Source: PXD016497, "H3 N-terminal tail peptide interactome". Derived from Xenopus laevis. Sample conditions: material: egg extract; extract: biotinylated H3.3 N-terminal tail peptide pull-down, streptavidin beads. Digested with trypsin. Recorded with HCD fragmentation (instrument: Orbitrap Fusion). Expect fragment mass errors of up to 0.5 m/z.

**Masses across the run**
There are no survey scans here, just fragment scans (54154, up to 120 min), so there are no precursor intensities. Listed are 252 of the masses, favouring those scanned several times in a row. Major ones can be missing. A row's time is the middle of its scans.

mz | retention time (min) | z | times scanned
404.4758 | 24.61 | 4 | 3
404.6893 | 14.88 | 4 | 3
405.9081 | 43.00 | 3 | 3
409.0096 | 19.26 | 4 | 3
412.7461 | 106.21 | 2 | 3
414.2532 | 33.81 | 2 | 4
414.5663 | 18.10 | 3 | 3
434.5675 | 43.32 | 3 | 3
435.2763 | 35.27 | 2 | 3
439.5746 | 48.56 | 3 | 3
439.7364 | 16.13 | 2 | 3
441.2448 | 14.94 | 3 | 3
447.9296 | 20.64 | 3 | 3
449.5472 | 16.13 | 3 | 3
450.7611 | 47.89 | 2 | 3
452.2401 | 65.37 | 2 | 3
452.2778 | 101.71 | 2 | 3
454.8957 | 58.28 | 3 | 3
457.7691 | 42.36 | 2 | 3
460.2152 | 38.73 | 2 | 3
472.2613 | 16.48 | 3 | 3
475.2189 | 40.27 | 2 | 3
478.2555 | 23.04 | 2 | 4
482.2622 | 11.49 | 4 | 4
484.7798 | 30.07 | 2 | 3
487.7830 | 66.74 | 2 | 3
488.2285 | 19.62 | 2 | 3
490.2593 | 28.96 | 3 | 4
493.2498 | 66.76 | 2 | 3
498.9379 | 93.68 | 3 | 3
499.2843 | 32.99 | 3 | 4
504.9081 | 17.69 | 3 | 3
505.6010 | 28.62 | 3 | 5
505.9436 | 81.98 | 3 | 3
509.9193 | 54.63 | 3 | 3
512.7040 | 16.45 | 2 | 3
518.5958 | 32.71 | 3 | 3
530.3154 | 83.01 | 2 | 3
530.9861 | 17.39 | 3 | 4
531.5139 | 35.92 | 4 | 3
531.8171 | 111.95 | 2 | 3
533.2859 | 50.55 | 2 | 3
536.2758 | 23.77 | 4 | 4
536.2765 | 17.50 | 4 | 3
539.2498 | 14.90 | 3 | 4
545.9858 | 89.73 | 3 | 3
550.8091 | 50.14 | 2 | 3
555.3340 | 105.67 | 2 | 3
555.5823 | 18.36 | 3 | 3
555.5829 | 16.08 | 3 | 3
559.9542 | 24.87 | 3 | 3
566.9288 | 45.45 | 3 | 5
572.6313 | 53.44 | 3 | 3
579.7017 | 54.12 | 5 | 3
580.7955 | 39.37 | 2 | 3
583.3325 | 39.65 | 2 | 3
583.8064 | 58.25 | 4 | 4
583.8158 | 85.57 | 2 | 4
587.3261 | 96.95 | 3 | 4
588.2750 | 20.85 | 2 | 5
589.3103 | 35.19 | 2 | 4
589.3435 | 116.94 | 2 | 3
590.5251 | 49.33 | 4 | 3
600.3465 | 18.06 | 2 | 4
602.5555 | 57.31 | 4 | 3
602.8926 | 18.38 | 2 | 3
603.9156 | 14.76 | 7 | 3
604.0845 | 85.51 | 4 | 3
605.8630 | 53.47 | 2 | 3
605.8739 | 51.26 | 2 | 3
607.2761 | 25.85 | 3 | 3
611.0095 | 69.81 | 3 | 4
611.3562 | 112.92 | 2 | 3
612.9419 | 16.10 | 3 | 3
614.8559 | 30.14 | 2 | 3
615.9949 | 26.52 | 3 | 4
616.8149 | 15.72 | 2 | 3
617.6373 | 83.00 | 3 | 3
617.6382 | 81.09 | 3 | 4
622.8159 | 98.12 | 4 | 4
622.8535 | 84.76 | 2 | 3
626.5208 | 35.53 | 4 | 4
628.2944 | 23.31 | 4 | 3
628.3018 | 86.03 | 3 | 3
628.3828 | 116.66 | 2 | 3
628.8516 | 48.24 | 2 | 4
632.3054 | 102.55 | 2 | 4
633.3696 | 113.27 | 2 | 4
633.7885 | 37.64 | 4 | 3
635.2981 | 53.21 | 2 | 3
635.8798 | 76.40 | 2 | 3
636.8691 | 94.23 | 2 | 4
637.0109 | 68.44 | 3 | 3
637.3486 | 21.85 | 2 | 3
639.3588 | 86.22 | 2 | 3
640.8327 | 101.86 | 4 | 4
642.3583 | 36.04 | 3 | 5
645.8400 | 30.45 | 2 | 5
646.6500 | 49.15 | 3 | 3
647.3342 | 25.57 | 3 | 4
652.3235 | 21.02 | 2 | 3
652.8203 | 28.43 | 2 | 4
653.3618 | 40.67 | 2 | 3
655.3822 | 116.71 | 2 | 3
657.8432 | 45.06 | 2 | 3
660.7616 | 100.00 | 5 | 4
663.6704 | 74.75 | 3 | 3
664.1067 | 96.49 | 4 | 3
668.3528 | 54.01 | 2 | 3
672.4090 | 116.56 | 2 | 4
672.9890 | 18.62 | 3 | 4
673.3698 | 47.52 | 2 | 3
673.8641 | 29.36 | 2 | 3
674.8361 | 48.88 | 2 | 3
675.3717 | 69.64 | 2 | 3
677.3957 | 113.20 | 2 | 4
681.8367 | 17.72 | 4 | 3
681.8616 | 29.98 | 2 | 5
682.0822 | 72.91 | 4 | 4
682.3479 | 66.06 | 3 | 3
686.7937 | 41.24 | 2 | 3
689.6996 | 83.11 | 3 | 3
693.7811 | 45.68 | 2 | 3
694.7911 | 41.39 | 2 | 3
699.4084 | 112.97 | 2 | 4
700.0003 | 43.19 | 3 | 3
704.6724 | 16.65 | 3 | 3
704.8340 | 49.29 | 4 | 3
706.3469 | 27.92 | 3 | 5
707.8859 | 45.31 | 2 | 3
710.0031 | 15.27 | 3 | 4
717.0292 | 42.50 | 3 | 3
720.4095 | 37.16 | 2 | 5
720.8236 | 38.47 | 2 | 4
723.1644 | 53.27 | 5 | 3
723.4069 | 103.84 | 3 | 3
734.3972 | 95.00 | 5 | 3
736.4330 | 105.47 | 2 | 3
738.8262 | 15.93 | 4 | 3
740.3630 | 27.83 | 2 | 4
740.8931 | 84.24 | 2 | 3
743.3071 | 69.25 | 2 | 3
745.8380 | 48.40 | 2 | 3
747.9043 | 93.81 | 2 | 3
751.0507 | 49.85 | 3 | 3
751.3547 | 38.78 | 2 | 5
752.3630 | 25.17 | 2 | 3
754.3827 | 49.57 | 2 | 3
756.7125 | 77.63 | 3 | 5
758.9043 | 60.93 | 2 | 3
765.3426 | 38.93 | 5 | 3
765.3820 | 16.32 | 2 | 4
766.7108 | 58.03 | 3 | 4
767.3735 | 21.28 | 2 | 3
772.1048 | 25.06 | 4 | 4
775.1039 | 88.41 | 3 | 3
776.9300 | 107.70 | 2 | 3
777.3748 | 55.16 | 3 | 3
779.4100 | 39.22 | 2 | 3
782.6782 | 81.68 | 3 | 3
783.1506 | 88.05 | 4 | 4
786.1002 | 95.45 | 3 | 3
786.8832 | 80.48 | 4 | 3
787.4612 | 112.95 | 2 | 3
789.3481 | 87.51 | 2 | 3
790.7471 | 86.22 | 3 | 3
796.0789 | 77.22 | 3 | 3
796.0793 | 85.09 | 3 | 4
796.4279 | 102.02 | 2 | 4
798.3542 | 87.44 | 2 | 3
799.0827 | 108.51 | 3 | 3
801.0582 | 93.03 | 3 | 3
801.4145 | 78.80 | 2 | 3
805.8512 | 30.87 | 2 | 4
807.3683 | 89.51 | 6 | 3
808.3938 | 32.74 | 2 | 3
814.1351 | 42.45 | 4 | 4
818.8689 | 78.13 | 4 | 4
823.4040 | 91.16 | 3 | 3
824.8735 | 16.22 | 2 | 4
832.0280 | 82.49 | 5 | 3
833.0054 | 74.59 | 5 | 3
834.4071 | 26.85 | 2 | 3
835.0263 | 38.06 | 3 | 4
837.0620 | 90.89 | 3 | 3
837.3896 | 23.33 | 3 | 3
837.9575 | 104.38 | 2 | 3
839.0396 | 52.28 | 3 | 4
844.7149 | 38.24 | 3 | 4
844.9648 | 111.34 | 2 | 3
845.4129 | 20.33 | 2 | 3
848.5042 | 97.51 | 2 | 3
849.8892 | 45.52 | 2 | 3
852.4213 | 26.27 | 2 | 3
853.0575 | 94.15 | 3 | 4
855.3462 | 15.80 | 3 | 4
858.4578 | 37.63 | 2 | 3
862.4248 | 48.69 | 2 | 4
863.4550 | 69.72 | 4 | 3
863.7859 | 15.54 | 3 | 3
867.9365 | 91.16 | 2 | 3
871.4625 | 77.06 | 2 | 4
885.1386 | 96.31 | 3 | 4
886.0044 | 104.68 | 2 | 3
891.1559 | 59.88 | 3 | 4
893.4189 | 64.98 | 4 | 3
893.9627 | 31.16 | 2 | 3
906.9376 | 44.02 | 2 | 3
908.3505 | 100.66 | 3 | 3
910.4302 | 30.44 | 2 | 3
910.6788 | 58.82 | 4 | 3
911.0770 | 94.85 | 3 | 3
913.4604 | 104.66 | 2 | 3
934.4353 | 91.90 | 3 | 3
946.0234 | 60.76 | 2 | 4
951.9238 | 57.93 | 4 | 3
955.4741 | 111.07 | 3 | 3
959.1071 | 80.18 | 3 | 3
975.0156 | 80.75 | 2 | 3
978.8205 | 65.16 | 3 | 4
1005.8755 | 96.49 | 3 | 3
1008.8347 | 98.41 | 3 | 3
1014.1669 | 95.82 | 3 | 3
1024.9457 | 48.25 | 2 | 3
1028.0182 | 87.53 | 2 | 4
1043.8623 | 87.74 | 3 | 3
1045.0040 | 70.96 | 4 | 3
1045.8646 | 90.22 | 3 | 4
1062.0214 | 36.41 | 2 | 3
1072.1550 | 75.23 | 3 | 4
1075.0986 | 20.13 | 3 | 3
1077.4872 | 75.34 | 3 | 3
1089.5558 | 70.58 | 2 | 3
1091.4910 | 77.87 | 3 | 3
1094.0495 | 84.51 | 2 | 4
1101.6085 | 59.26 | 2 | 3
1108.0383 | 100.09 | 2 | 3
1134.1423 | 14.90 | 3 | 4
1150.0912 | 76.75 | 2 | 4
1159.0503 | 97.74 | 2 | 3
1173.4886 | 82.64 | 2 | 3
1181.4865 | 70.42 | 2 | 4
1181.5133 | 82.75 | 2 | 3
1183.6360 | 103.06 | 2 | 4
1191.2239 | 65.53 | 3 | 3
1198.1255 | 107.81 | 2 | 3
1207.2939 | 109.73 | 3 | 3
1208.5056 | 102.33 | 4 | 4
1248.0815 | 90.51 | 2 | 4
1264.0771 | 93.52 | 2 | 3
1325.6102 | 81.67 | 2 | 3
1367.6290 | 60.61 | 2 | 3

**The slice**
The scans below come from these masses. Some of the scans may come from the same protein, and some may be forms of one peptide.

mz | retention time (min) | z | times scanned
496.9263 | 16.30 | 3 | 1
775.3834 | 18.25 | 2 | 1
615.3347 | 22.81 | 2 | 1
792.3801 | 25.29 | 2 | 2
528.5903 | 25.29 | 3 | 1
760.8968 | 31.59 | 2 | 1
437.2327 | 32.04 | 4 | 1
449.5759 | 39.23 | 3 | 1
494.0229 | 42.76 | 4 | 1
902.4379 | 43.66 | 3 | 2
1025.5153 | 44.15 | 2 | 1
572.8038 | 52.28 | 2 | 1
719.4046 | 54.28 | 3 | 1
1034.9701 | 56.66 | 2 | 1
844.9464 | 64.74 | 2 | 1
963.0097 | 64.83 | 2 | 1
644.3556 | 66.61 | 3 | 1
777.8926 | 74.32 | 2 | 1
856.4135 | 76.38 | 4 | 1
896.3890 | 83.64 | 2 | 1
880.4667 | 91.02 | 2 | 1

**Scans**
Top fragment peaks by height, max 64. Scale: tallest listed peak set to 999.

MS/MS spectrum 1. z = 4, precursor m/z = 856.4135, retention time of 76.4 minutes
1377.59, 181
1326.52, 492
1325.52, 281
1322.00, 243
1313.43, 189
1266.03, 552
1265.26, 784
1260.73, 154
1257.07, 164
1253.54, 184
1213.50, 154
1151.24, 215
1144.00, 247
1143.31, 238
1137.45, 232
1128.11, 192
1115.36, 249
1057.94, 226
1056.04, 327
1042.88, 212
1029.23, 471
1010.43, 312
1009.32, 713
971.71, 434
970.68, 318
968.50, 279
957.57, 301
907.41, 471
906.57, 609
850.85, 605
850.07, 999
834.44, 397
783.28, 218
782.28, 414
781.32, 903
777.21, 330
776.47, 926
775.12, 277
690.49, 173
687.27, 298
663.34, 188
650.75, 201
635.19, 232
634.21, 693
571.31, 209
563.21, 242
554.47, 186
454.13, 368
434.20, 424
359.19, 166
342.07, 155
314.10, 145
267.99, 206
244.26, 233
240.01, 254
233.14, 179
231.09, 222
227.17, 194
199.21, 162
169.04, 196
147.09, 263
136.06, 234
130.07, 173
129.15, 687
Best hit: KEPVPDQTSRENGLFLEDDDQDLFAESTVK
Confidence: strong, 90%
Source protein: a variant or close relative of Sorting nexin-1 (XELAEV_18018086mg, A0A974HTC3)
Peak labels: 850.07 b15^2, 776.47 b14^2, 781.32 y7, 1265.26 b22^2, 1009.32 y9, 634.21 y6, 906.57 b16^2, 434.20 y4, 782.28 y7 13C, 454.13 b4, 1056.04 y28^3, 970.68 b17^2, 1010.43 y9 13C, 147.09 y1, 240.01 b2-H2O, 1144.00 b20^2, 1322.00 b23^2, 563.21 y5, 635.19 y6 13C, 1137.45 y10

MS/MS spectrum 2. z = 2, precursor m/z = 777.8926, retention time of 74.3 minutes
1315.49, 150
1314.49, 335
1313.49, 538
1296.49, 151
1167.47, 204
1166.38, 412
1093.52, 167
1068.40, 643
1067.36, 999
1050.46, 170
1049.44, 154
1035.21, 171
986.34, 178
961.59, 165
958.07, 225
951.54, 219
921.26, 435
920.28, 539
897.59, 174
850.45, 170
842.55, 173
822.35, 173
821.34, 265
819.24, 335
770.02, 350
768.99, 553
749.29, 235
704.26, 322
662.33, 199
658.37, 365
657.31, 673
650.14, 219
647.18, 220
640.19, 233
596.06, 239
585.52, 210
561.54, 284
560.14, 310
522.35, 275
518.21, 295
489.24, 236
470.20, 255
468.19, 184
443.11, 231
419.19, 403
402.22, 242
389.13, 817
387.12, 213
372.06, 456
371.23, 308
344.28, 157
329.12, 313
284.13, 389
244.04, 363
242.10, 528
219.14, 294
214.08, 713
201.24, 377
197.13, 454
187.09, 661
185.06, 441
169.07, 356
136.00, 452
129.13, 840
Best hit: QLFVFTDGEVGNTK
Confidence: very strong, 98%
Source protein: von Willebrand factor A domain-containing protein 5A (XELAEV_18011171mg, A0A974DWS4)
Peak labels: 1067.36 y10, 389.13 b3, 214.08 a2, 657.31 y12^2, 1068.40 y10 13C, 768.99 precursor-H2O^2, 920.28 y9, 1313.49 y12, 242.10 b2, 372.06 b3-NH3, 1166.38 y11, 419.19 y4, 1314.49 y12 13C, 819.24 y8, 704.26 y7, 518.21 y5, 470.20 b4-H2O, 647.18 y6, 1167.47 y11 13C, 1049.44 y10-H2O, 1296.49 y12-NH3

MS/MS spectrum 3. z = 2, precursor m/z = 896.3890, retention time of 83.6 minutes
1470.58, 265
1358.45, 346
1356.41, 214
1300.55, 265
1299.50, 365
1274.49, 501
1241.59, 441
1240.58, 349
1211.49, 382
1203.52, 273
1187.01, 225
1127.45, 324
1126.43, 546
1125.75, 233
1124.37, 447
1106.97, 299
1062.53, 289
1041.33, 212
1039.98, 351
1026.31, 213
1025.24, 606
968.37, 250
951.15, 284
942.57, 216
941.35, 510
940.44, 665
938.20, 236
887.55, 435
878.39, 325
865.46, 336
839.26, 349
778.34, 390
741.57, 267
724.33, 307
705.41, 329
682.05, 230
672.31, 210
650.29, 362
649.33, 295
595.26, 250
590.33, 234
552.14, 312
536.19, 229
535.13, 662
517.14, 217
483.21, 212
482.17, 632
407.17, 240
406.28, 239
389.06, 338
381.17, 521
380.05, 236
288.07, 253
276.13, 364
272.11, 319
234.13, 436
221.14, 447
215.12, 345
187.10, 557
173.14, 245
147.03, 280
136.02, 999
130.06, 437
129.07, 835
Best hit: YGTDDNWTDELTFSK
Confidence: very strong, 99%
Source protein: Dual specificity protein kinase TTK (ttk.S, Q98T92)
Peak labels: 129.07 y1-H2O, 940.44 y8, 482.17 y4, 1126.43 y9, 381.17 y3, 941.35 y8 13C, 221.14 b2, 234.13 y2, 887.55 precursor-H2O^2, 839.26 y7, 1240.58 y10, 1127.45 y9 13C, 552.14 b5, 724.33 y6, 147.03 y1, 1470.58 y12, 595.26 y5, 483.21 y4 13C

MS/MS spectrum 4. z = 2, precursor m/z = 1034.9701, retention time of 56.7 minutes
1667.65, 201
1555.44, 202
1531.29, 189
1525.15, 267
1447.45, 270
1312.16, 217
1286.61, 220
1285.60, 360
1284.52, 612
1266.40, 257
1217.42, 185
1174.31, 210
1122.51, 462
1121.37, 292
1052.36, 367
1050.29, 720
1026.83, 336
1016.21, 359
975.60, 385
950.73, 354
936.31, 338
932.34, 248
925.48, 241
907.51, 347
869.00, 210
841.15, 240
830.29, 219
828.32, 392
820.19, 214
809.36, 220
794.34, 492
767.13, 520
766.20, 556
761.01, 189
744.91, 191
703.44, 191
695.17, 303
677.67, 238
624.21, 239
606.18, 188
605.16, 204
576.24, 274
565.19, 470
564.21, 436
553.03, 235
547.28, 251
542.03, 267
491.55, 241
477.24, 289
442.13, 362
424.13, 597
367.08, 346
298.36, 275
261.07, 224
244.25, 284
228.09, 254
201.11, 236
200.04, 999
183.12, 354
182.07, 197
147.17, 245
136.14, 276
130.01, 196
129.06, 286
Best hit: QVSSGYYYANGIAMSTDNK
Confidence: very strong, 99%
Source protein: Paraoxonase (pon2.L, Q7ZTN3)
Peak labels: 200.04 a2, 1050.29 y10, 1284.52 y12, 766.20 y7, 564.21 y5, 442.13 b5-NH3, 1285.60 y12 13C, 936.31 y9, 1026.83 precursor-NH3^2, 695.17 y6, 1121.37 y11, 477.24 y4, 129.06 y1-H2O, 136.14 Y immonium, 1447.45 y13, 1266.40 y12-H2O, 228.09 b2, 147.17 y1, 261.07 y2, 869.00 y16-H2O^2, 605.16 b6-NH3, 1667.65 y15

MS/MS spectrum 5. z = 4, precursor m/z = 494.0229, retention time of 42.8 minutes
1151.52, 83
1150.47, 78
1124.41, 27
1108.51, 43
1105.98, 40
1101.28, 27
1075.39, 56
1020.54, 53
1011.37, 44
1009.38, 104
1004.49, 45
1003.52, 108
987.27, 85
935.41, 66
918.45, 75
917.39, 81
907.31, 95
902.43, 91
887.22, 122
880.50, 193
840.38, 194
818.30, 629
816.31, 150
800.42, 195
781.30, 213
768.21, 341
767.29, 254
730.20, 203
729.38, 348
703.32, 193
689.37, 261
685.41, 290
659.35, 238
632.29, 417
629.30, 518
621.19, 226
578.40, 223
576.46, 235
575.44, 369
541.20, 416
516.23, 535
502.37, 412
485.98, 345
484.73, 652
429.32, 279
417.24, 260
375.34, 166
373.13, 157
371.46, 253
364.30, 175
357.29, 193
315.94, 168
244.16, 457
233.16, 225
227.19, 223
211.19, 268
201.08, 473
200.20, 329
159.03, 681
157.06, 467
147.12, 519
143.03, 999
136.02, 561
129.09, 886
Best hit: TGQPLVNIFTDKETGKPK
Confidence: very strong, 99%
Source protein: RNA-binding protein EWS isoform X1 (ewsr1.S, A0A8J0V6B1)
Peak labels: 129.09 y1-H2O, 159.03 b2, 147.12 y1, 244.16 y2, 632.29 y11^2, 502.37 y9^2, 485.98 b9^2, 429.32 y4, 689.37 y12^2, 659.35 y6, 227.19 y2-NH3, 578.40 b6-H2O, 1003.52 y9, 902.43 y8, 1150.47 y10, 1004.49 y9 13C

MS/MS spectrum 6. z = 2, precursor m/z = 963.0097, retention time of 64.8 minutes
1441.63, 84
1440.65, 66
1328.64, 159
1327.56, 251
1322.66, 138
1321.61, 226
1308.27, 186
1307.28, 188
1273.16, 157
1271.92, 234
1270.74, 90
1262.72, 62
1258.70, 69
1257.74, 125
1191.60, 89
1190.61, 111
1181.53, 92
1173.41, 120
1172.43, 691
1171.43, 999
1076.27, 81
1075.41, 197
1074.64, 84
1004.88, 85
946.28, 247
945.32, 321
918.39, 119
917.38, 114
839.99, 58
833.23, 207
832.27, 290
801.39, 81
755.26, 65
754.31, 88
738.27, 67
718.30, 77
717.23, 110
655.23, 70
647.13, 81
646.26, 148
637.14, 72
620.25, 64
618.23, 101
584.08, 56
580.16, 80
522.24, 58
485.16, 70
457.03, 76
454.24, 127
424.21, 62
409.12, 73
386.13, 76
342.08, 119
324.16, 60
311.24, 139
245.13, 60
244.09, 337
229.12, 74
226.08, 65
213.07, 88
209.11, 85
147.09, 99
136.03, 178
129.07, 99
Best hit: SSPNVLGVPGTDATVVQQR
Confidence: strong, 90%
Source protein: WD repeat-containing protein 91 (wdr91.L, A0A8J1MK80)
Peak labels: 1171.43 y11, 1172.43 y11 13C, 244.09 a3, 1327.56 y13, 1328.64 y13 13C, 147.09 a2, 1270.74 y12, 754.31 b8, 1074.64 y10, 801.39 y7, 580.16 b6-H2O, 386.13 b4, 637.14 b7-H2O, 655.23 b7, 485.16 b5, 1440.65 y14

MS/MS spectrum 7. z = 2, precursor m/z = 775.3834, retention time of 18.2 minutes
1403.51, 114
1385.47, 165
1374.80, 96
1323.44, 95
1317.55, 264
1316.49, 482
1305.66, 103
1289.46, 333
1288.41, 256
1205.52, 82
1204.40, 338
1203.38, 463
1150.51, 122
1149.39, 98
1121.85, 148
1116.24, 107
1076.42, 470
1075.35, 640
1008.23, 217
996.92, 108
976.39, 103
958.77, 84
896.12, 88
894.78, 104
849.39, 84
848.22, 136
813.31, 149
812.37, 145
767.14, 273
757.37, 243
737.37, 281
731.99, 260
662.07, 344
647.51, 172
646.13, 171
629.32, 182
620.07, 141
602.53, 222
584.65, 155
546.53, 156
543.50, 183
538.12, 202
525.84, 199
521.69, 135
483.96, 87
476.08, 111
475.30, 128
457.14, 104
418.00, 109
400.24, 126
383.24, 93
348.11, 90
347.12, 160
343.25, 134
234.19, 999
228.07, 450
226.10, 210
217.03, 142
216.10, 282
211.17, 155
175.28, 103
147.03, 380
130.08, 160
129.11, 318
Best hit: VQQGERDFDQISK
Confidence: very strong, 99%
Source protein: Sorting nexin-2 (snx2.S, A0A8J1LIL8)
Peak labels: 234.19 y2, 1075.35 b9, 1316.49 b11, 1076.42 b9 13C, 1203.38 b10, 228.07 b2, 147.03 y1, 662.07 y11^2, 1204.40 b10 13C, 129.11 y1-H2O, 216.10 y2-H2O, 737.37 y6, 1317.55 b11 13C, 1008.23 y8, 1385.47 b12-H2O, 347.12 y3, 211.17 b2-NH3, 813.31 b7, 475.30 y4, 1403.51 b12, 457.14 y4-H2O

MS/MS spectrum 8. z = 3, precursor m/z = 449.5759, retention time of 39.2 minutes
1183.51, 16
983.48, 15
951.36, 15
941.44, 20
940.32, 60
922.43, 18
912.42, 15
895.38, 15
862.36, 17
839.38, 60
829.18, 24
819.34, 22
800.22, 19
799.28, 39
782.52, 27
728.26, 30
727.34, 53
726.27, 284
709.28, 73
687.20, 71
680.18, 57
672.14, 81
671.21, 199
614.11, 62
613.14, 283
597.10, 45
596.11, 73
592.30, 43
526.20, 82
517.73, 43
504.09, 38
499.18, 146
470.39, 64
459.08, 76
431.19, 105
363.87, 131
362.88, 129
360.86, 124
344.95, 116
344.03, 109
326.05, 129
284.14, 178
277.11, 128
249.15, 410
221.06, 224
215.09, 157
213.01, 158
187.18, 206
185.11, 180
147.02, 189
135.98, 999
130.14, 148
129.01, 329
Best hit: YLETLLNSQHK with an M+1 precursor
Confidence: very strong, 99%
Source protein: Sorting nexin-1 (XELAEV_18018086mg, A0A974HTC3)
Peak labels: 135.98 Y immonium, 249.15 a2, 129.01 y1-H2O, 726.27 y6, 613.14 y5, 147.02 y1, 284.14 y2, 499.18 y4, 363.87 y6^2, 277.11 b2, 526.20 y9-H2O^2, 596.11 y5-NH3, 709.28 y6-NH3, 614.11 y5 13C, 839.38 y7, 940.32 y8, 727.34 y6 13C, 941.44 y8 13C

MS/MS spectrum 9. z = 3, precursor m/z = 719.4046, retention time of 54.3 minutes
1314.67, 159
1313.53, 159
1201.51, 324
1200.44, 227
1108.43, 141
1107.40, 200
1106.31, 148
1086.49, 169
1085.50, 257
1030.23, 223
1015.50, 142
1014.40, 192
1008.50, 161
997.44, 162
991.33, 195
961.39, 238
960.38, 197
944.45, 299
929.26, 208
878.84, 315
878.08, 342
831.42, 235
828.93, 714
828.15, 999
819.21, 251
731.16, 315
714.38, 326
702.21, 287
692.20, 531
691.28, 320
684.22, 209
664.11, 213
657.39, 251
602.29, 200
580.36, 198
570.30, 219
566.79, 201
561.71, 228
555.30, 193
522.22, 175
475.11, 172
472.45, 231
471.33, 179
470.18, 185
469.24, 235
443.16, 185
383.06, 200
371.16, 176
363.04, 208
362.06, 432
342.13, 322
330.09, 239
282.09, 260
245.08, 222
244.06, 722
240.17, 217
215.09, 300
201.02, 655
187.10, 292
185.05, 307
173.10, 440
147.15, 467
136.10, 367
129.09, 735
Best hit: VSLTTPMLIDAASASTKPKPK
Confidence: very strong, 99%
Source protein: a variant or close relative of Sorting nexin-1 (XELAEV_18018086mg, A0A974HTC3)
Peak labels: 828.15 y16^2, 129.09 y1-H2O, 244.06 y2, 147.15 y1, 714.38 y14^2, 187.10 b2, 282.09 b3-H2O, 1085.50 y11, 657.39 y13^2 or y19^3, 469.24 y4, 472.45 y9^2, 1200.44 y12, 929.26 y18^2, 1014.40 y10, 1086.49 y11 13C, 1314.67 y13 13C, 1313.53 y13, 1015.50 y10 13C

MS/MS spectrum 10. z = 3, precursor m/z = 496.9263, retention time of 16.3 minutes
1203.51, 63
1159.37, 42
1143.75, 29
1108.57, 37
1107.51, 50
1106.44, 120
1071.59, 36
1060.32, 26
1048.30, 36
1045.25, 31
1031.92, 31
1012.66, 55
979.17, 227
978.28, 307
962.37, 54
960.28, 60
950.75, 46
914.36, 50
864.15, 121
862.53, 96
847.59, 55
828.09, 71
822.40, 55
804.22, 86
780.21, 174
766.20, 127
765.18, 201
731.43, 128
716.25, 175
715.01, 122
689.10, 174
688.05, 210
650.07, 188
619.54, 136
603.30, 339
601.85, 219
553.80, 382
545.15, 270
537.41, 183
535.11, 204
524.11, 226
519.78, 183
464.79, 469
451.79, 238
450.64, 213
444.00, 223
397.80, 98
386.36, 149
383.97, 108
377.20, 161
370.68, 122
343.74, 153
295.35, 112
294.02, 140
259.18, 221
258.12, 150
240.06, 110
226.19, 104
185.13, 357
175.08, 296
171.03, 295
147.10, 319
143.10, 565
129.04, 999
Best hit: AVIVKNVDDGTSDR
Confidence: very strong, 99%
Source protein: 60S ribosomal protein L27 (rpl27.L, A0A1L8ETY8)
Peak labels: 143.10 a2, 553.80 y10^2, 603.30 y11^2, 978.28 y9, 175.08 y1, 171.03 b2, 979.17 y9 13C, 535.11 y5, 765.18 y7, 650.07 y6, 377.20 y3, 766.20 y7 13C, 864.15 y8, 1106.44 y10, 960.28 y9-H2O, 822.40 b8-NH3, 1107.51 y10 13C

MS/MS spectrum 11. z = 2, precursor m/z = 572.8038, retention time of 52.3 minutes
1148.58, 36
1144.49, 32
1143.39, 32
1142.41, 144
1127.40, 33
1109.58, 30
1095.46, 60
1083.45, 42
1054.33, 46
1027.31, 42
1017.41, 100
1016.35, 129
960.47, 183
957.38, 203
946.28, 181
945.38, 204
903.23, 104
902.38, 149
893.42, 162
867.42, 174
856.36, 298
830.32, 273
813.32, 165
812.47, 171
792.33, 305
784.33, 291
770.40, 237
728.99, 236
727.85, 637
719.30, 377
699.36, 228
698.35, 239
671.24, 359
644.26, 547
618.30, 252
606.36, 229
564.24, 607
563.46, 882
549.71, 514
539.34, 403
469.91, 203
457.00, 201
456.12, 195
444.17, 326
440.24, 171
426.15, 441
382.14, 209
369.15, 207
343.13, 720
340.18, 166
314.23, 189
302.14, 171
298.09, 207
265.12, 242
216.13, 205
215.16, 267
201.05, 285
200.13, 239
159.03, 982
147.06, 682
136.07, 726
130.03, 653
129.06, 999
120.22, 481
Best hit: QADWSLTPVK
Confidence: very strong, 99%
Source protein: Paraoxonase (pon2.L, Q7ZTN3)
Peak labels: 129.06 y1-H2O, 159.03 W immonium, 563.46 precursor-H2O^2, 343.13 y3, 147.06 y1, 644.26 y6, 426.15 y4-H2O, 444.17 y4, 784.33 b7-H2O, 830.32 y7, 200.13 b2, 298.09 b3-NH3, 945.38 y8, 1016.35 y9, 1017.41 y9 13C

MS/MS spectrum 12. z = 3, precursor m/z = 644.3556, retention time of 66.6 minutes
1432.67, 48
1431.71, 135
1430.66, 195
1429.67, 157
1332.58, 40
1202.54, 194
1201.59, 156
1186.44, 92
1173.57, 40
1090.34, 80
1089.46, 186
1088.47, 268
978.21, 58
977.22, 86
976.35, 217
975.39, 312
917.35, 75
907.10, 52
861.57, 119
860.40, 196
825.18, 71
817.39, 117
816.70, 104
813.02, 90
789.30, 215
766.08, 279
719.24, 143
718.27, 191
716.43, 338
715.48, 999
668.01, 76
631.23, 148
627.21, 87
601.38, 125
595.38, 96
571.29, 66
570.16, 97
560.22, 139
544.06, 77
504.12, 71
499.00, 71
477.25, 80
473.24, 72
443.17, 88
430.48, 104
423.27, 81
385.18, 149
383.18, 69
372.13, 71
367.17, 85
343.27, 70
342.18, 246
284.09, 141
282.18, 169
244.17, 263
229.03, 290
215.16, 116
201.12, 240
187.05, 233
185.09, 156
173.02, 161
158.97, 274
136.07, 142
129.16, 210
Relative to scan 9, the neutral mass is about 225.15 Da lighter. The peaks in common include scan 9's b2 and y2. Shifted by that mass, divided by the ion's charge: that scan's y10 to 789.30 (y8 here), y11 to 860.40 (y9 here), y12 to 975.39 (y10 here), y13 to 1088.47 (y11 here), y14^2 to 601.38 (y12^2 here).
Best hit: VSLTTPMLIDAASASTKPK
Confidence: very strong, 99%
Source protein: Sorting nexin-1 (XELAEV_18018086mg, A0A974HTC3)
Peak labels: 715.48 y14^2, 975.39 y10, 766.08 y15^2, 158.97 a2, 1088.47 y11, 244.17 y2, 201.12 b4^2, 187.05 b2, 976.35 y10 13C, 789.30 y8, 860.40 y9, 718.27 y7, 1089.46 y11 13C, 1429.67 y14, 1201.59 y12, 631.23 y6, 560.22 y5, 601.38 y12^2, 861.57 y9 13C, 816.70 y16^2, 430.48 y9^2, 477.25 y14^3, 473.24 y4, 372.13 y3, 383.18 b4-H2O, 1332.58 y13

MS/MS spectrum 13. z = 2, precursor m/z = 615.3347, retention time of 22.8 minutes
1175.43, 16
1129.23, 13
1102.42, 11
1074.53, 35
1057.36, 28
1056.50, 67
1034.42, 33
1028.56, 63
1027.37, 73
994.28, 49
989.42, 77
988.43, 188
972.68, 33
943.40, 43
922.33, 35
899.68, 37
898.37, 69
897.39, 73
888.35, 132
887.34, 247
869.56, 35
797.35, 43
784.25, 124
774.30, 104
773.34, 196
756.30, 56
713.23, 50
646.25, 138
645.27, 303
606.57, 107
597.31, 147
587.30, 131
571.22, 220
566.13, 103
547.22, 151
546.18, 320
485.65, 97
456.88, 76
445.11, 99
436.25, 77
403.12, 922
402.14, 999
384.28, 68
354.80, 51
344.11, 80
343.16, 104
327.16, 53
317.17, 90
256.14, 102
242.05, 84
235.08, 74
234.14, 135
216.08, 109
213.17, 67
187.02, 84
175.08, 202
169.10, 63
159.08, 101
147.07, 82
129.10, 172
Best hit: AGLTNQVTQAAR
Confidence: very strong, 99%
Source protein: Atlastin-2-like isoform X3 (LOC108717776, A0A8J1KSK6)
Peak labels: 546.18 y5, 645.27 y6, 887.34 y8, 175.08 y1, 773.34 y7, 988.43 y9, 129.10 b2, 547.22 y5 13C, 646.25 y6 13C, 888.35 y8 13C, 606.57 precursor-H2O^2, 343.16 b4, 774.30 y7 13C, 445.11 y4, 485.65 y9-H2O^2, 317.17 y3, 242.05 b3, 989.42 y9 13C, 756.30 y7-NH3

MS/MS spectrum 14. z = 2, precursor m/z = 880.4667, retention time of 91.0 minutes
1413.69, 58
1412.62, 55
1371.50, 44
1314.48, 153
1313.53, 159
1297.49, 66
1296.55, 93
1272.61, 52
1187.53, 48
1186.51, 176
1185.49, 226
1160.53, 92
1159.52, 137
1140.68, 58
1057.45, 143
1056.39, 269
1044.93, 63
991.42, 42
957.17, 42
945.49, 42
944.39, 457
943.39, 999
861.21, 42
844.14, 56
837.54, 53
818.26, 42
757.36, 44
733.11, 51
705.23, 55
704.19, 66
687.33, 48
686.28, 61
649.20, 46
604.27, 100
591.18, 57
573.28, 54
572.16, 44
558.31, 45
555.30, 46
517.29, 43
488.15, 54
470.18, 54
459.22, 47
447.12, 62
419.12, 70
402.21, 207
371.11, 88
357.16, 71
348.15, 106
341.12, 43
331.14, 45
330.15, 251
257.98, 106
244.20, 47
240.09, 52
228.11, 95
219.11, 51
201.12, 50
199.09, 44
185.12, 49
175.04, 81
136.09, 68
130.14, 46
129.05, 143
Best hit: LSFVQELPLESDGAVR
Confidence: very strong, 99%
Source protein: von Willebrand factor A domain-containing protein 5A (XELAEV_18011171mg, A0A974DWS4)
Peak labels: 943.39 y9, 944.39 y9 13C, 1056.39 y10, 330.15 b3-H2O, 1185.49 y11, 402.21 y4, 1186.51 y11 13C, 1313.53 y12, 1314.48 y12 13C, 1057.45 y10 13C, 348.15 b3, 604.27 y6, 1296.55 y12-NH3, 175.04 y1, 419.12 a4, 1297.49 y12-NH3 13C, 704.19 b6, 447.12 b4, 686.28 b6-H2O, 1413.69 y13 13C, 1412.62 y13, 201.12 b2, 558.31 b5-NH3, 517.29 y5

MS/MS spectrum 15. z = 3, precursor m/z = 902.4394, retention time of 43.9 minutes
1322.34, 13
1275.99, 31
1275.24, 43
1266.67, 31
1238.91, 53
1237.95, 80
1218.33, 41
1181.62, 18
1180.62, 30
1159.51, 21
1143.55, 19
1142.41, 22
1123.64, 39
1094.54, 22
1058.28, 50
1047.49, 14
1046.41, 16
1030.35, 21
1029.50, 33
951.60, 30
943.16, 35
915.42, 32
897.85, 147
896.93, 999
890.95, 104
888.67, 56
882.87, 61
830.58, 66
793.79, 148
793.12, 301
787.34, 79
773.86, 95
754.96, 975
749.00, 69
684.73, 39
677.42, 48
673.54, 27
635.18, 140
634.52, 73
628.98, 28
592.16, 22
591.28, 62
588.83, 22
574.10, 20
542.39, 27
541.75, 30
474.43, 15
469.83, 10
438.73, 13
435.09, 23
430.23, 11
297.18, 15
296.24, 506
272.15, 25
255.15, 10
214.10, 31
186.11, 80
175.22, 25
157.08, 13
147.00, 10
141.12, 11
Best hit: NVDDGTSDRQYSHALVAGIDRYPR
Confidence: strong, 90%
Source protein: 60S ribosomal protein L27 (rpl27.L, A0A1L8ETY8)
Peak labels: 754.96 y20^3, 296.24 y4^2, 793.12 y21^3, 773.86 b14^2, 186.11 a2, 830.58 b15^2, 591.28 y4, 1058.28 b20^2, 1029.50 y9-NH3, 915.42 b17^2, 214.10 b2, 951.60 y16^2, 272.15 y2, 175.22 y1, 435.09 y3, 592.16 y4 13C, 1030.35 y9-NH3 13C, 1159.51 y10

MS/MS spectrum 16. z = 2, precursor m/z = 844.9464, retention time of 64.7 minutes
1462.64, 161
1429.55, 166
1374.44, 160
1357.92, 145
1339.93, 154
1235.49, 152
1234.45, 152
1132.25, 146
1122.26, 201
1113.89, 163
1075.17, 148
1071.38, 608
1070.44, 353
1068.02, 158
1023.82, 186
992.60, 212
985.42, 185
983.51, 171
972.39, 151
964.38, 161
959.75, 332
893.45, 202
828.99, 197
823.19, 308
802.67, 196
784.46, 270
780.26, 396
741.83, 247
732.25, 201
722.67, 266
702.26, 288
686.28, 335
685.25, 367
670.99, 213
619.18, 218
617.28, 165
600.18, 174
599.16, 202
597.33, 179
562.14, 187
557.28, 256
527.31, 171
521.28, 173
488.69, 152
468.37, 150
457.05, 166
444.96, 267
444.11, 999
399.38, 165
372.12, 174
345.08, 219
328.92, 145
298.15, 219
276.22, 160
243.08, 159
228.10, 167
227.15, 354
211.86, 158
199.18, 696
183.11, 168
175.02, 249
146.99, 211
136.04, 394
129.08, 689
Best hit: LIDNYSQAVGALPAEK
Confidence: very strong, 99%
Source protein: Dual specificity protein kinase TTK (ttk.S, Q98T92)
Peak labels: 444.11 y4, 199.18 a2, 129.08 y1-H2O, 136.04 Y immonium, 685.25 y7, 227.15 b2, 1070.44 y11, 784.46 y8, 444.96 y4 13C, 557.28 y5, 619.18 b5, 146.99 y1, 983.51 y10, 617.28 y12^2, 1462.64 y14

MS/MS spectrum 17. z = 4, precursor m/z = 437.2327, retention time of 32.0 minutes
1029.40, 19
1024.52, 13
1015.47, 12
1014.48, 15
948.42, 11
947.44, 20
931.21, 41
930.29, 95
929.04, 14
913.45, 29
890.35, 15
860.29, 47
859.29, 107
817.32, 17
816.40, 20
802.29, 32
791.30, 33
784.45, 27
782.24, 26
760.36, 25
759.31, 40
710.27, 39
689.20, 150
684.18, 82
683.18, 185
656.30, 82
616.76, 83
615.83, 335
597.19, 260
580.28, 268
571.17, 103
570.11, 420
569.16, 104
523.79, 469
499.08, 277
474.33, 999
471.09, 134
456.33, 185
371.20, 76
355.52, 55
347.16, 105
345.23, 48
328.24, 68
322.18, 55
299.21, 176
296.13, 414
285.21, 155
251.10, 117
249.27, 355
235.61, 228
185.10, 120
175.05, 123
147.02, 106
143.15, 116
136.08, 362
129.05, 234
Best hit: QYSHALVAGIDRYPR
Confidence: very strong, 99%
Source protein: 60S ribosomal protein L27 (rpl27.L, A0A1L8ETY8)
Peak labels: 474.33 y8^2, 523.79 y9^2, 570.11 b5-NH3 or b11-NH3^2, 296.13 y4^2, 136.08 Y immonium, 615.83 y11^2, 499.08 b4-NH3, 580.28 y10^2, 683.18 b6-NH3, 175.05 y1, 569.16 b5-H2O or b11-H2O^2, 684.18 b6-NH3 13C, 656.30 b12^2, 802.29 y6-NH3, 947.44 y8, 948.42 y8 13C

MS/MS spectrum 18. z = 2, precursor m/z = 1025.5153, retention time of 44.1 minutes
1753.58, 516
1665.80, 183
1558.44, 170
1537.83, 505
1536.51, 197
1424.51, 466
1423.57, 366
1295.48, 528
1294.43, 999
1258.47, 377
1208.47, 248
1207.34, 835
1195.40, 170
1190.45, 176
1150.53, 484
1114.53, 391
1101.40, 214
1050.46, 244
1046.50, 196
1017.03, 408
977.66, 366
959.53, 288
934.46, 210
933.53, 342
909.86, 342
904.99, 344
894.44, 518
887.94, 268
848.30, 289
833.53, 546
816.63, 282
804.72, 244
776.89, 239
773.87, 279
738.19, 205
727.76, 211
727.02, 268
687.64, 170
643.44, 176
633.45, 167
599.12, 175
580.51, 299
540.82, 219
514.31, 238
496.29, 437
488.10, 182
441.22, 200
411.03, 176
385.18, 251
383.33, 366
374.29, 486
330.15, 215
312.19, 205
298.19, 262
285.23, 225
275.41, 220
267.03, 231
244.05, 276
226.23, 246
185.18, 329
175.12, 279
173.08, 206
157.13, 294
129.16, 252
Best hit: ALISELESGTNSESEEVKK
Confidence: very strong, 99%
Source protein: von Willebrand factor A domain-containing protein 5A (XELAEV_18011171mg, A0A974DWS4)
Peak labels: 1294.43 y12, 1207.34 y11, 833.53 y15^2, 1295.48 y12 13C, 374.29 y3, 1150.53 y10, 496.29 b5-H2O, 1423.57 y13, 933.53 y17^2, 185.18 b2, 157.13 a2, 848.30 y7, 298.19 b3, 385.18 b4, 1208.47 y11 13C, 514.31 b5, 738.19 b7-H2O, 1536.51 y14, 1665.80 y15, 1190.45 y11-NH3

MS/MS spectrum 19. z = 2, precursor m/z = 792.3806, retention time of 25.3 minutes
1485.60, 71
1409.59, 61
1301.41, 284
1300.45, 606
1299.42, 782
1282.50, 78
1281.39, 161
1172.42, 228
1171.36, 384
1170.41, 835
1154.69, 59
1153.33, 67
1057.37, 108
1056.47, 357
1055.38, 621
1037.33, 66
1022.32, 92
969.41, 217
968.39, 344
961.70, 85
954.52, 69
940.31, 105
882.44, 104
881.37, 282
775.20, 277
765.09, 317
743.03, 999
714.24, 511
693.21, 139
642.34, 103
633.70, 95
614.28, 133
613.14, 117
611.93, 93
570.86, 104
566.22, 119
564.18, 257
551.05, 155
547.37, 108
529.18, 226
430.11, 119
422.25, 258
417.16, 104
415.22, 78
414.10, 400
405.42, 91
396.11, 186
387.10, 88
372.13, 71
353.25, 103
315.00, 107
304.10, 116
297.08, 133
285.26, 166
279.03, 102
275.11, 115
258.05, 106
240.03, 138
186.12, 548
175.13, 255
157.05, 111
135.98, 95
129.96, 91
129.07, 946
Best hit: VGKEDSSSTEFLER
Confidence: very strong, 99%
Source protein: Sorting nexin-1 (XELAEV_18018086mg, A0A974HTC3)
Peak labels: 743.03 y13^2, 129.07 a2, 1170.41 y10, 1299.42 y11, 1055.38 y9, 1300.45 y11 13C, 714.24 y12^2, 414.10 b4, 1171.36 y10 13C, 1056.47 y9 13C, 968.39 y8, 881.37 y7, 564.18 y4, 175.13 y1, 529.18 b5, 969.41 y8 13C, 396.11 b4-H2O, 1281.39 y11-H2O, 693.21 y5, 304.10 y2, 157.05 b2, 417.16 y3, 882.44 y7 13C, 415.22 b4 13C, 1153.33 y10-NH3, 1037.33 y9-H2O

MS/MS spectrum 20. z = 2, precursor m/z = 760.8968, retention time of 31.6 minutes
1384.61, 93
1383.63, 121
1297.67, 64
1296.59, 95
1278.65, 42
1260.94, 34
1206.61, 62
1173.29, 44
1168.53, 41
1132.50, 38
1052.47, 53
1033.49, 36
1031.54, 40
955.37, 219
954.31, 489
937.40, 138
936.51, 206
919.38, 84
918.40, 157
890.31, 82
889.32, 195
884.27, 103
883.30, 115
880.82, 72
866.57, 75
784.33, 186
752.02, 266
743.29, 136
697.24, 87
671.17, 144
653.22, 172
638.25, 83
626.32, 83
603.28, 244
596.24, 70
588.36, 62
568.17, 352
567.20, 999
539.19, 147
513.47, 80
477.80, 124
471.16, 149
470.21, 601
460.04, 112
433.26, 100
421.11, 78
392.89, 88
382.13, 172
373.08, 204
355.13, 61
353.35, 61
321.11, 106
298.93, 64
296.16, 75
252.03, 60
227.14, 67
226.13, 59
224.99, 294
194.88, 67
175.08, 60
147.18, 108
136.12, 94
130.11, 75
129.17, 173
Best hit: HSQNGFIVAPPPEK
Confidence: very strong, 99%
Source protein: Sorting nexin-1 (XELAEV_18018086mg, A0A974HTC3)
Peak labels: 567.20 y5, 470.21 y4, 954.31 b9, 568.17 y5 13C, 224.99 b2, 752.02 precursor-H2O^2, 955.37 b9 13C, 373.08 y3, 784.33 b7, 653.22 b6-H2O, 471.16 y4 13C, 671.17 b6, 477.80 b9^2, 1383.63 y13, 883.30 b8, 147.18 y1, 1296.59 y12, 1384.61 y13 13C, 638.25 y6, 1297.67 y12 13C, 355.13 y3-H2O, 1278.65 y12-H2O, 1168.53 y11, 1033.49 b10-H2O

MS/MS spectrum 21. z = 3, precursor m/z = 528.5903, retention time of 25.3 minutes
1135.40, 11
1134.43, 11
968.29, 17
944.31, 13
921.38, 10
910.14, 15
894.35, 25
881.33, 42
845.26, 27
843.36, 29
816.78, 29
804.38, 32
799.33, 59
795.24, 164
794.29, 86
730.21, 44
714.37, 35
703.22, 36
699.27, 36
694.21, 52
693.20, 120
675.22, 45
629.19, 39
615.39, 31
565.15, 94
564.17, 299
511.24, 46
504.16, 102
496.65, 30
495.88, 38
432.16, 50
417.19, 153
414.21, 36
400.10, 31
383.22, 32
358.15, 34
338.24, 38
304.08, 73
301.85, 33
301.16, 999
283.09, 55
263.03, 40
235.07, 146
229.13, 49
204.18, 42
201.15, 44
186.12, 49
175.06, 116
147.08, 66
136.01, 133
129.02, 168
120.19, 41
The same neutral mass as scan 19, at another charge and at about the same time. The peaks in common include scan 19's y1, y2, y3, y4, y5, y7, y8 and y12^2.
Best hit: VGKEDSSSTEFLER
Confidence: very strong, 99%
Source protein: Sorting nexin-1 (XELAEV_18018086mg, A0A974HTC3)
Peak labels: 564.17 y4, 129.02 a2, 417.19 y3, 693.20 y5, 175.06 y1, 565.15 y4 13C, 794.29 y6, 304.08 y2, 694.21 y5 13C, 432.16 y7-H2O^2, 675.22 y5-H2O, 881.33 y7, 703.22 b7, 414.21 b4, 714.37 y12^2, 400.10 y3-NH3, 968.29 y8

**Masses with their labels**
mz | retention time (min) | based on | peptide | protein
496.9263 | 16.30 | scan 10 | AVIVKNVDDGTSDR | rpl27.L
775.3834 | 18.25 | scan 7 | VQQGERDFDQISK | snx2.S
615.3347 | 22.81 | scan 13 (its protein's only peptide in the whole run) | AGLTNQVTQAAR | Atlastin-2-like isoform X3 (A0A8J1KSK6) (rests on one peptide)
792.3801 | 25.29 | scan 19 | VGKEDSSSTEFLER | Sorting nexin-1 (A0A974HTC3)
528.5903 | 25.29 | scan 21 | VGKEDSSSTEFLER | Sorting nexin-1 (A0A974HTC3)
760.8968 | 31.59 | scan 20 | HSQNGFIVAPPPEK | Sorting nexin-1 (A0A974HTC3)
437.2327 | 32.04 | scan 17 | QYSHALVAGIDRYPR | rpl27.L
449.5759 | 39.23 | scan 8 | YLETLLNSQHK with an M+1 precursor | Sorting nexin-1 (A0A974HTC3)
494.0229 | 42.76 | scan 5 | TGQPLVNIFTDKETGKPK | ewsr1.S
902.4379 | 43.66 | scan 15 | NVDDGTSDRQYSHALVAGIDRYPR | rpl27.L
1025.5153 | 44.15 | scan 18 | ALISELESGTNSESEEVKK | von Willebrand factor A domain-containing protein 5A (A0A974DWS4)
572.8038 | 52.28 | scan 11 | QADWSLTPVK | pon2.L
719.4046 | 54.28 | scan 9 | VSLTTPMLIDAASASTKPKPK | a variant or close relative of Sorting nexin-1 (A0A974HTC3)
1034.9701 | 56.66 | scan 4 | QVSSGYYYANGIAMSTDNK | pon2.L
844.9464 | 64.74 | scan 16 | LIDNYSQAVGALPAEK | ttk.S
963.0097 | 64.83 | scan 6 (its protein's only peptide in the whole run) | SSPNVLGVPGTDATVVQQR | wdr91.L (rests on one peptide)
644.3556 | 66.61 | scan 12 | VSLTTPMLIDAASASTKPK | Sorting nexin-1 (A0A974HTC3)
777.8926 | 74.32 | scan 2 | QLFVFTDGEVGNTK | von Willebrand factor A domain-containing protein 5A (A0A974DWS4)
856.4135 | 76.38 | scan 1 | KEPVPDQTSRENGLFLEDDDQDLFAESTVK | a variant or close relative of Sorting nexin-1 (A0A974HTC3)
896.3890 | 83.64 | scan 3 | YGTDDNWTDELTFSK | ttk.S
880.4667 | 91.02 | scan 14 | LSFVQELPLESDGAVR | von Willebrand factor A domain-containing protein 5A (A0A974DWS4)

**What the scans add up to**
- Scans 1, 8, 9, 12, 19, 20 and 21: 6 peptides of Sorting nexin-1 (XELAEV_18018086mg, A0A974HTC3) or of its close relatives.
- Scans 2, 14 and 18: 3 peptides of von Willebrand factor A domain-containing protein 5A (XELAEV_18011171mg, A0A974DWS4). These scans cover residues 128-143, 387-400 and 550-568 of its 800 residues.
- Scans 3 and 16: 2 peptides of Dual specificity protein kinase TTK (ttk.S, Q98T92). These scans cover residues 27-41 and 88-103 of its 882 residues.
- Scans 4 and 11: 2 peptides of Paraoxonase (pon2.L, Q7ZTN3). These scans cover residues 216-234 and 252-261 of its 357 residues.
- Scans 10, 15 and 17: 3 peptides of 60S ribosomal protein L27 (rpl27.L, A0A1L8ETY8). These scans cover residues 23-51 of its 136 residues.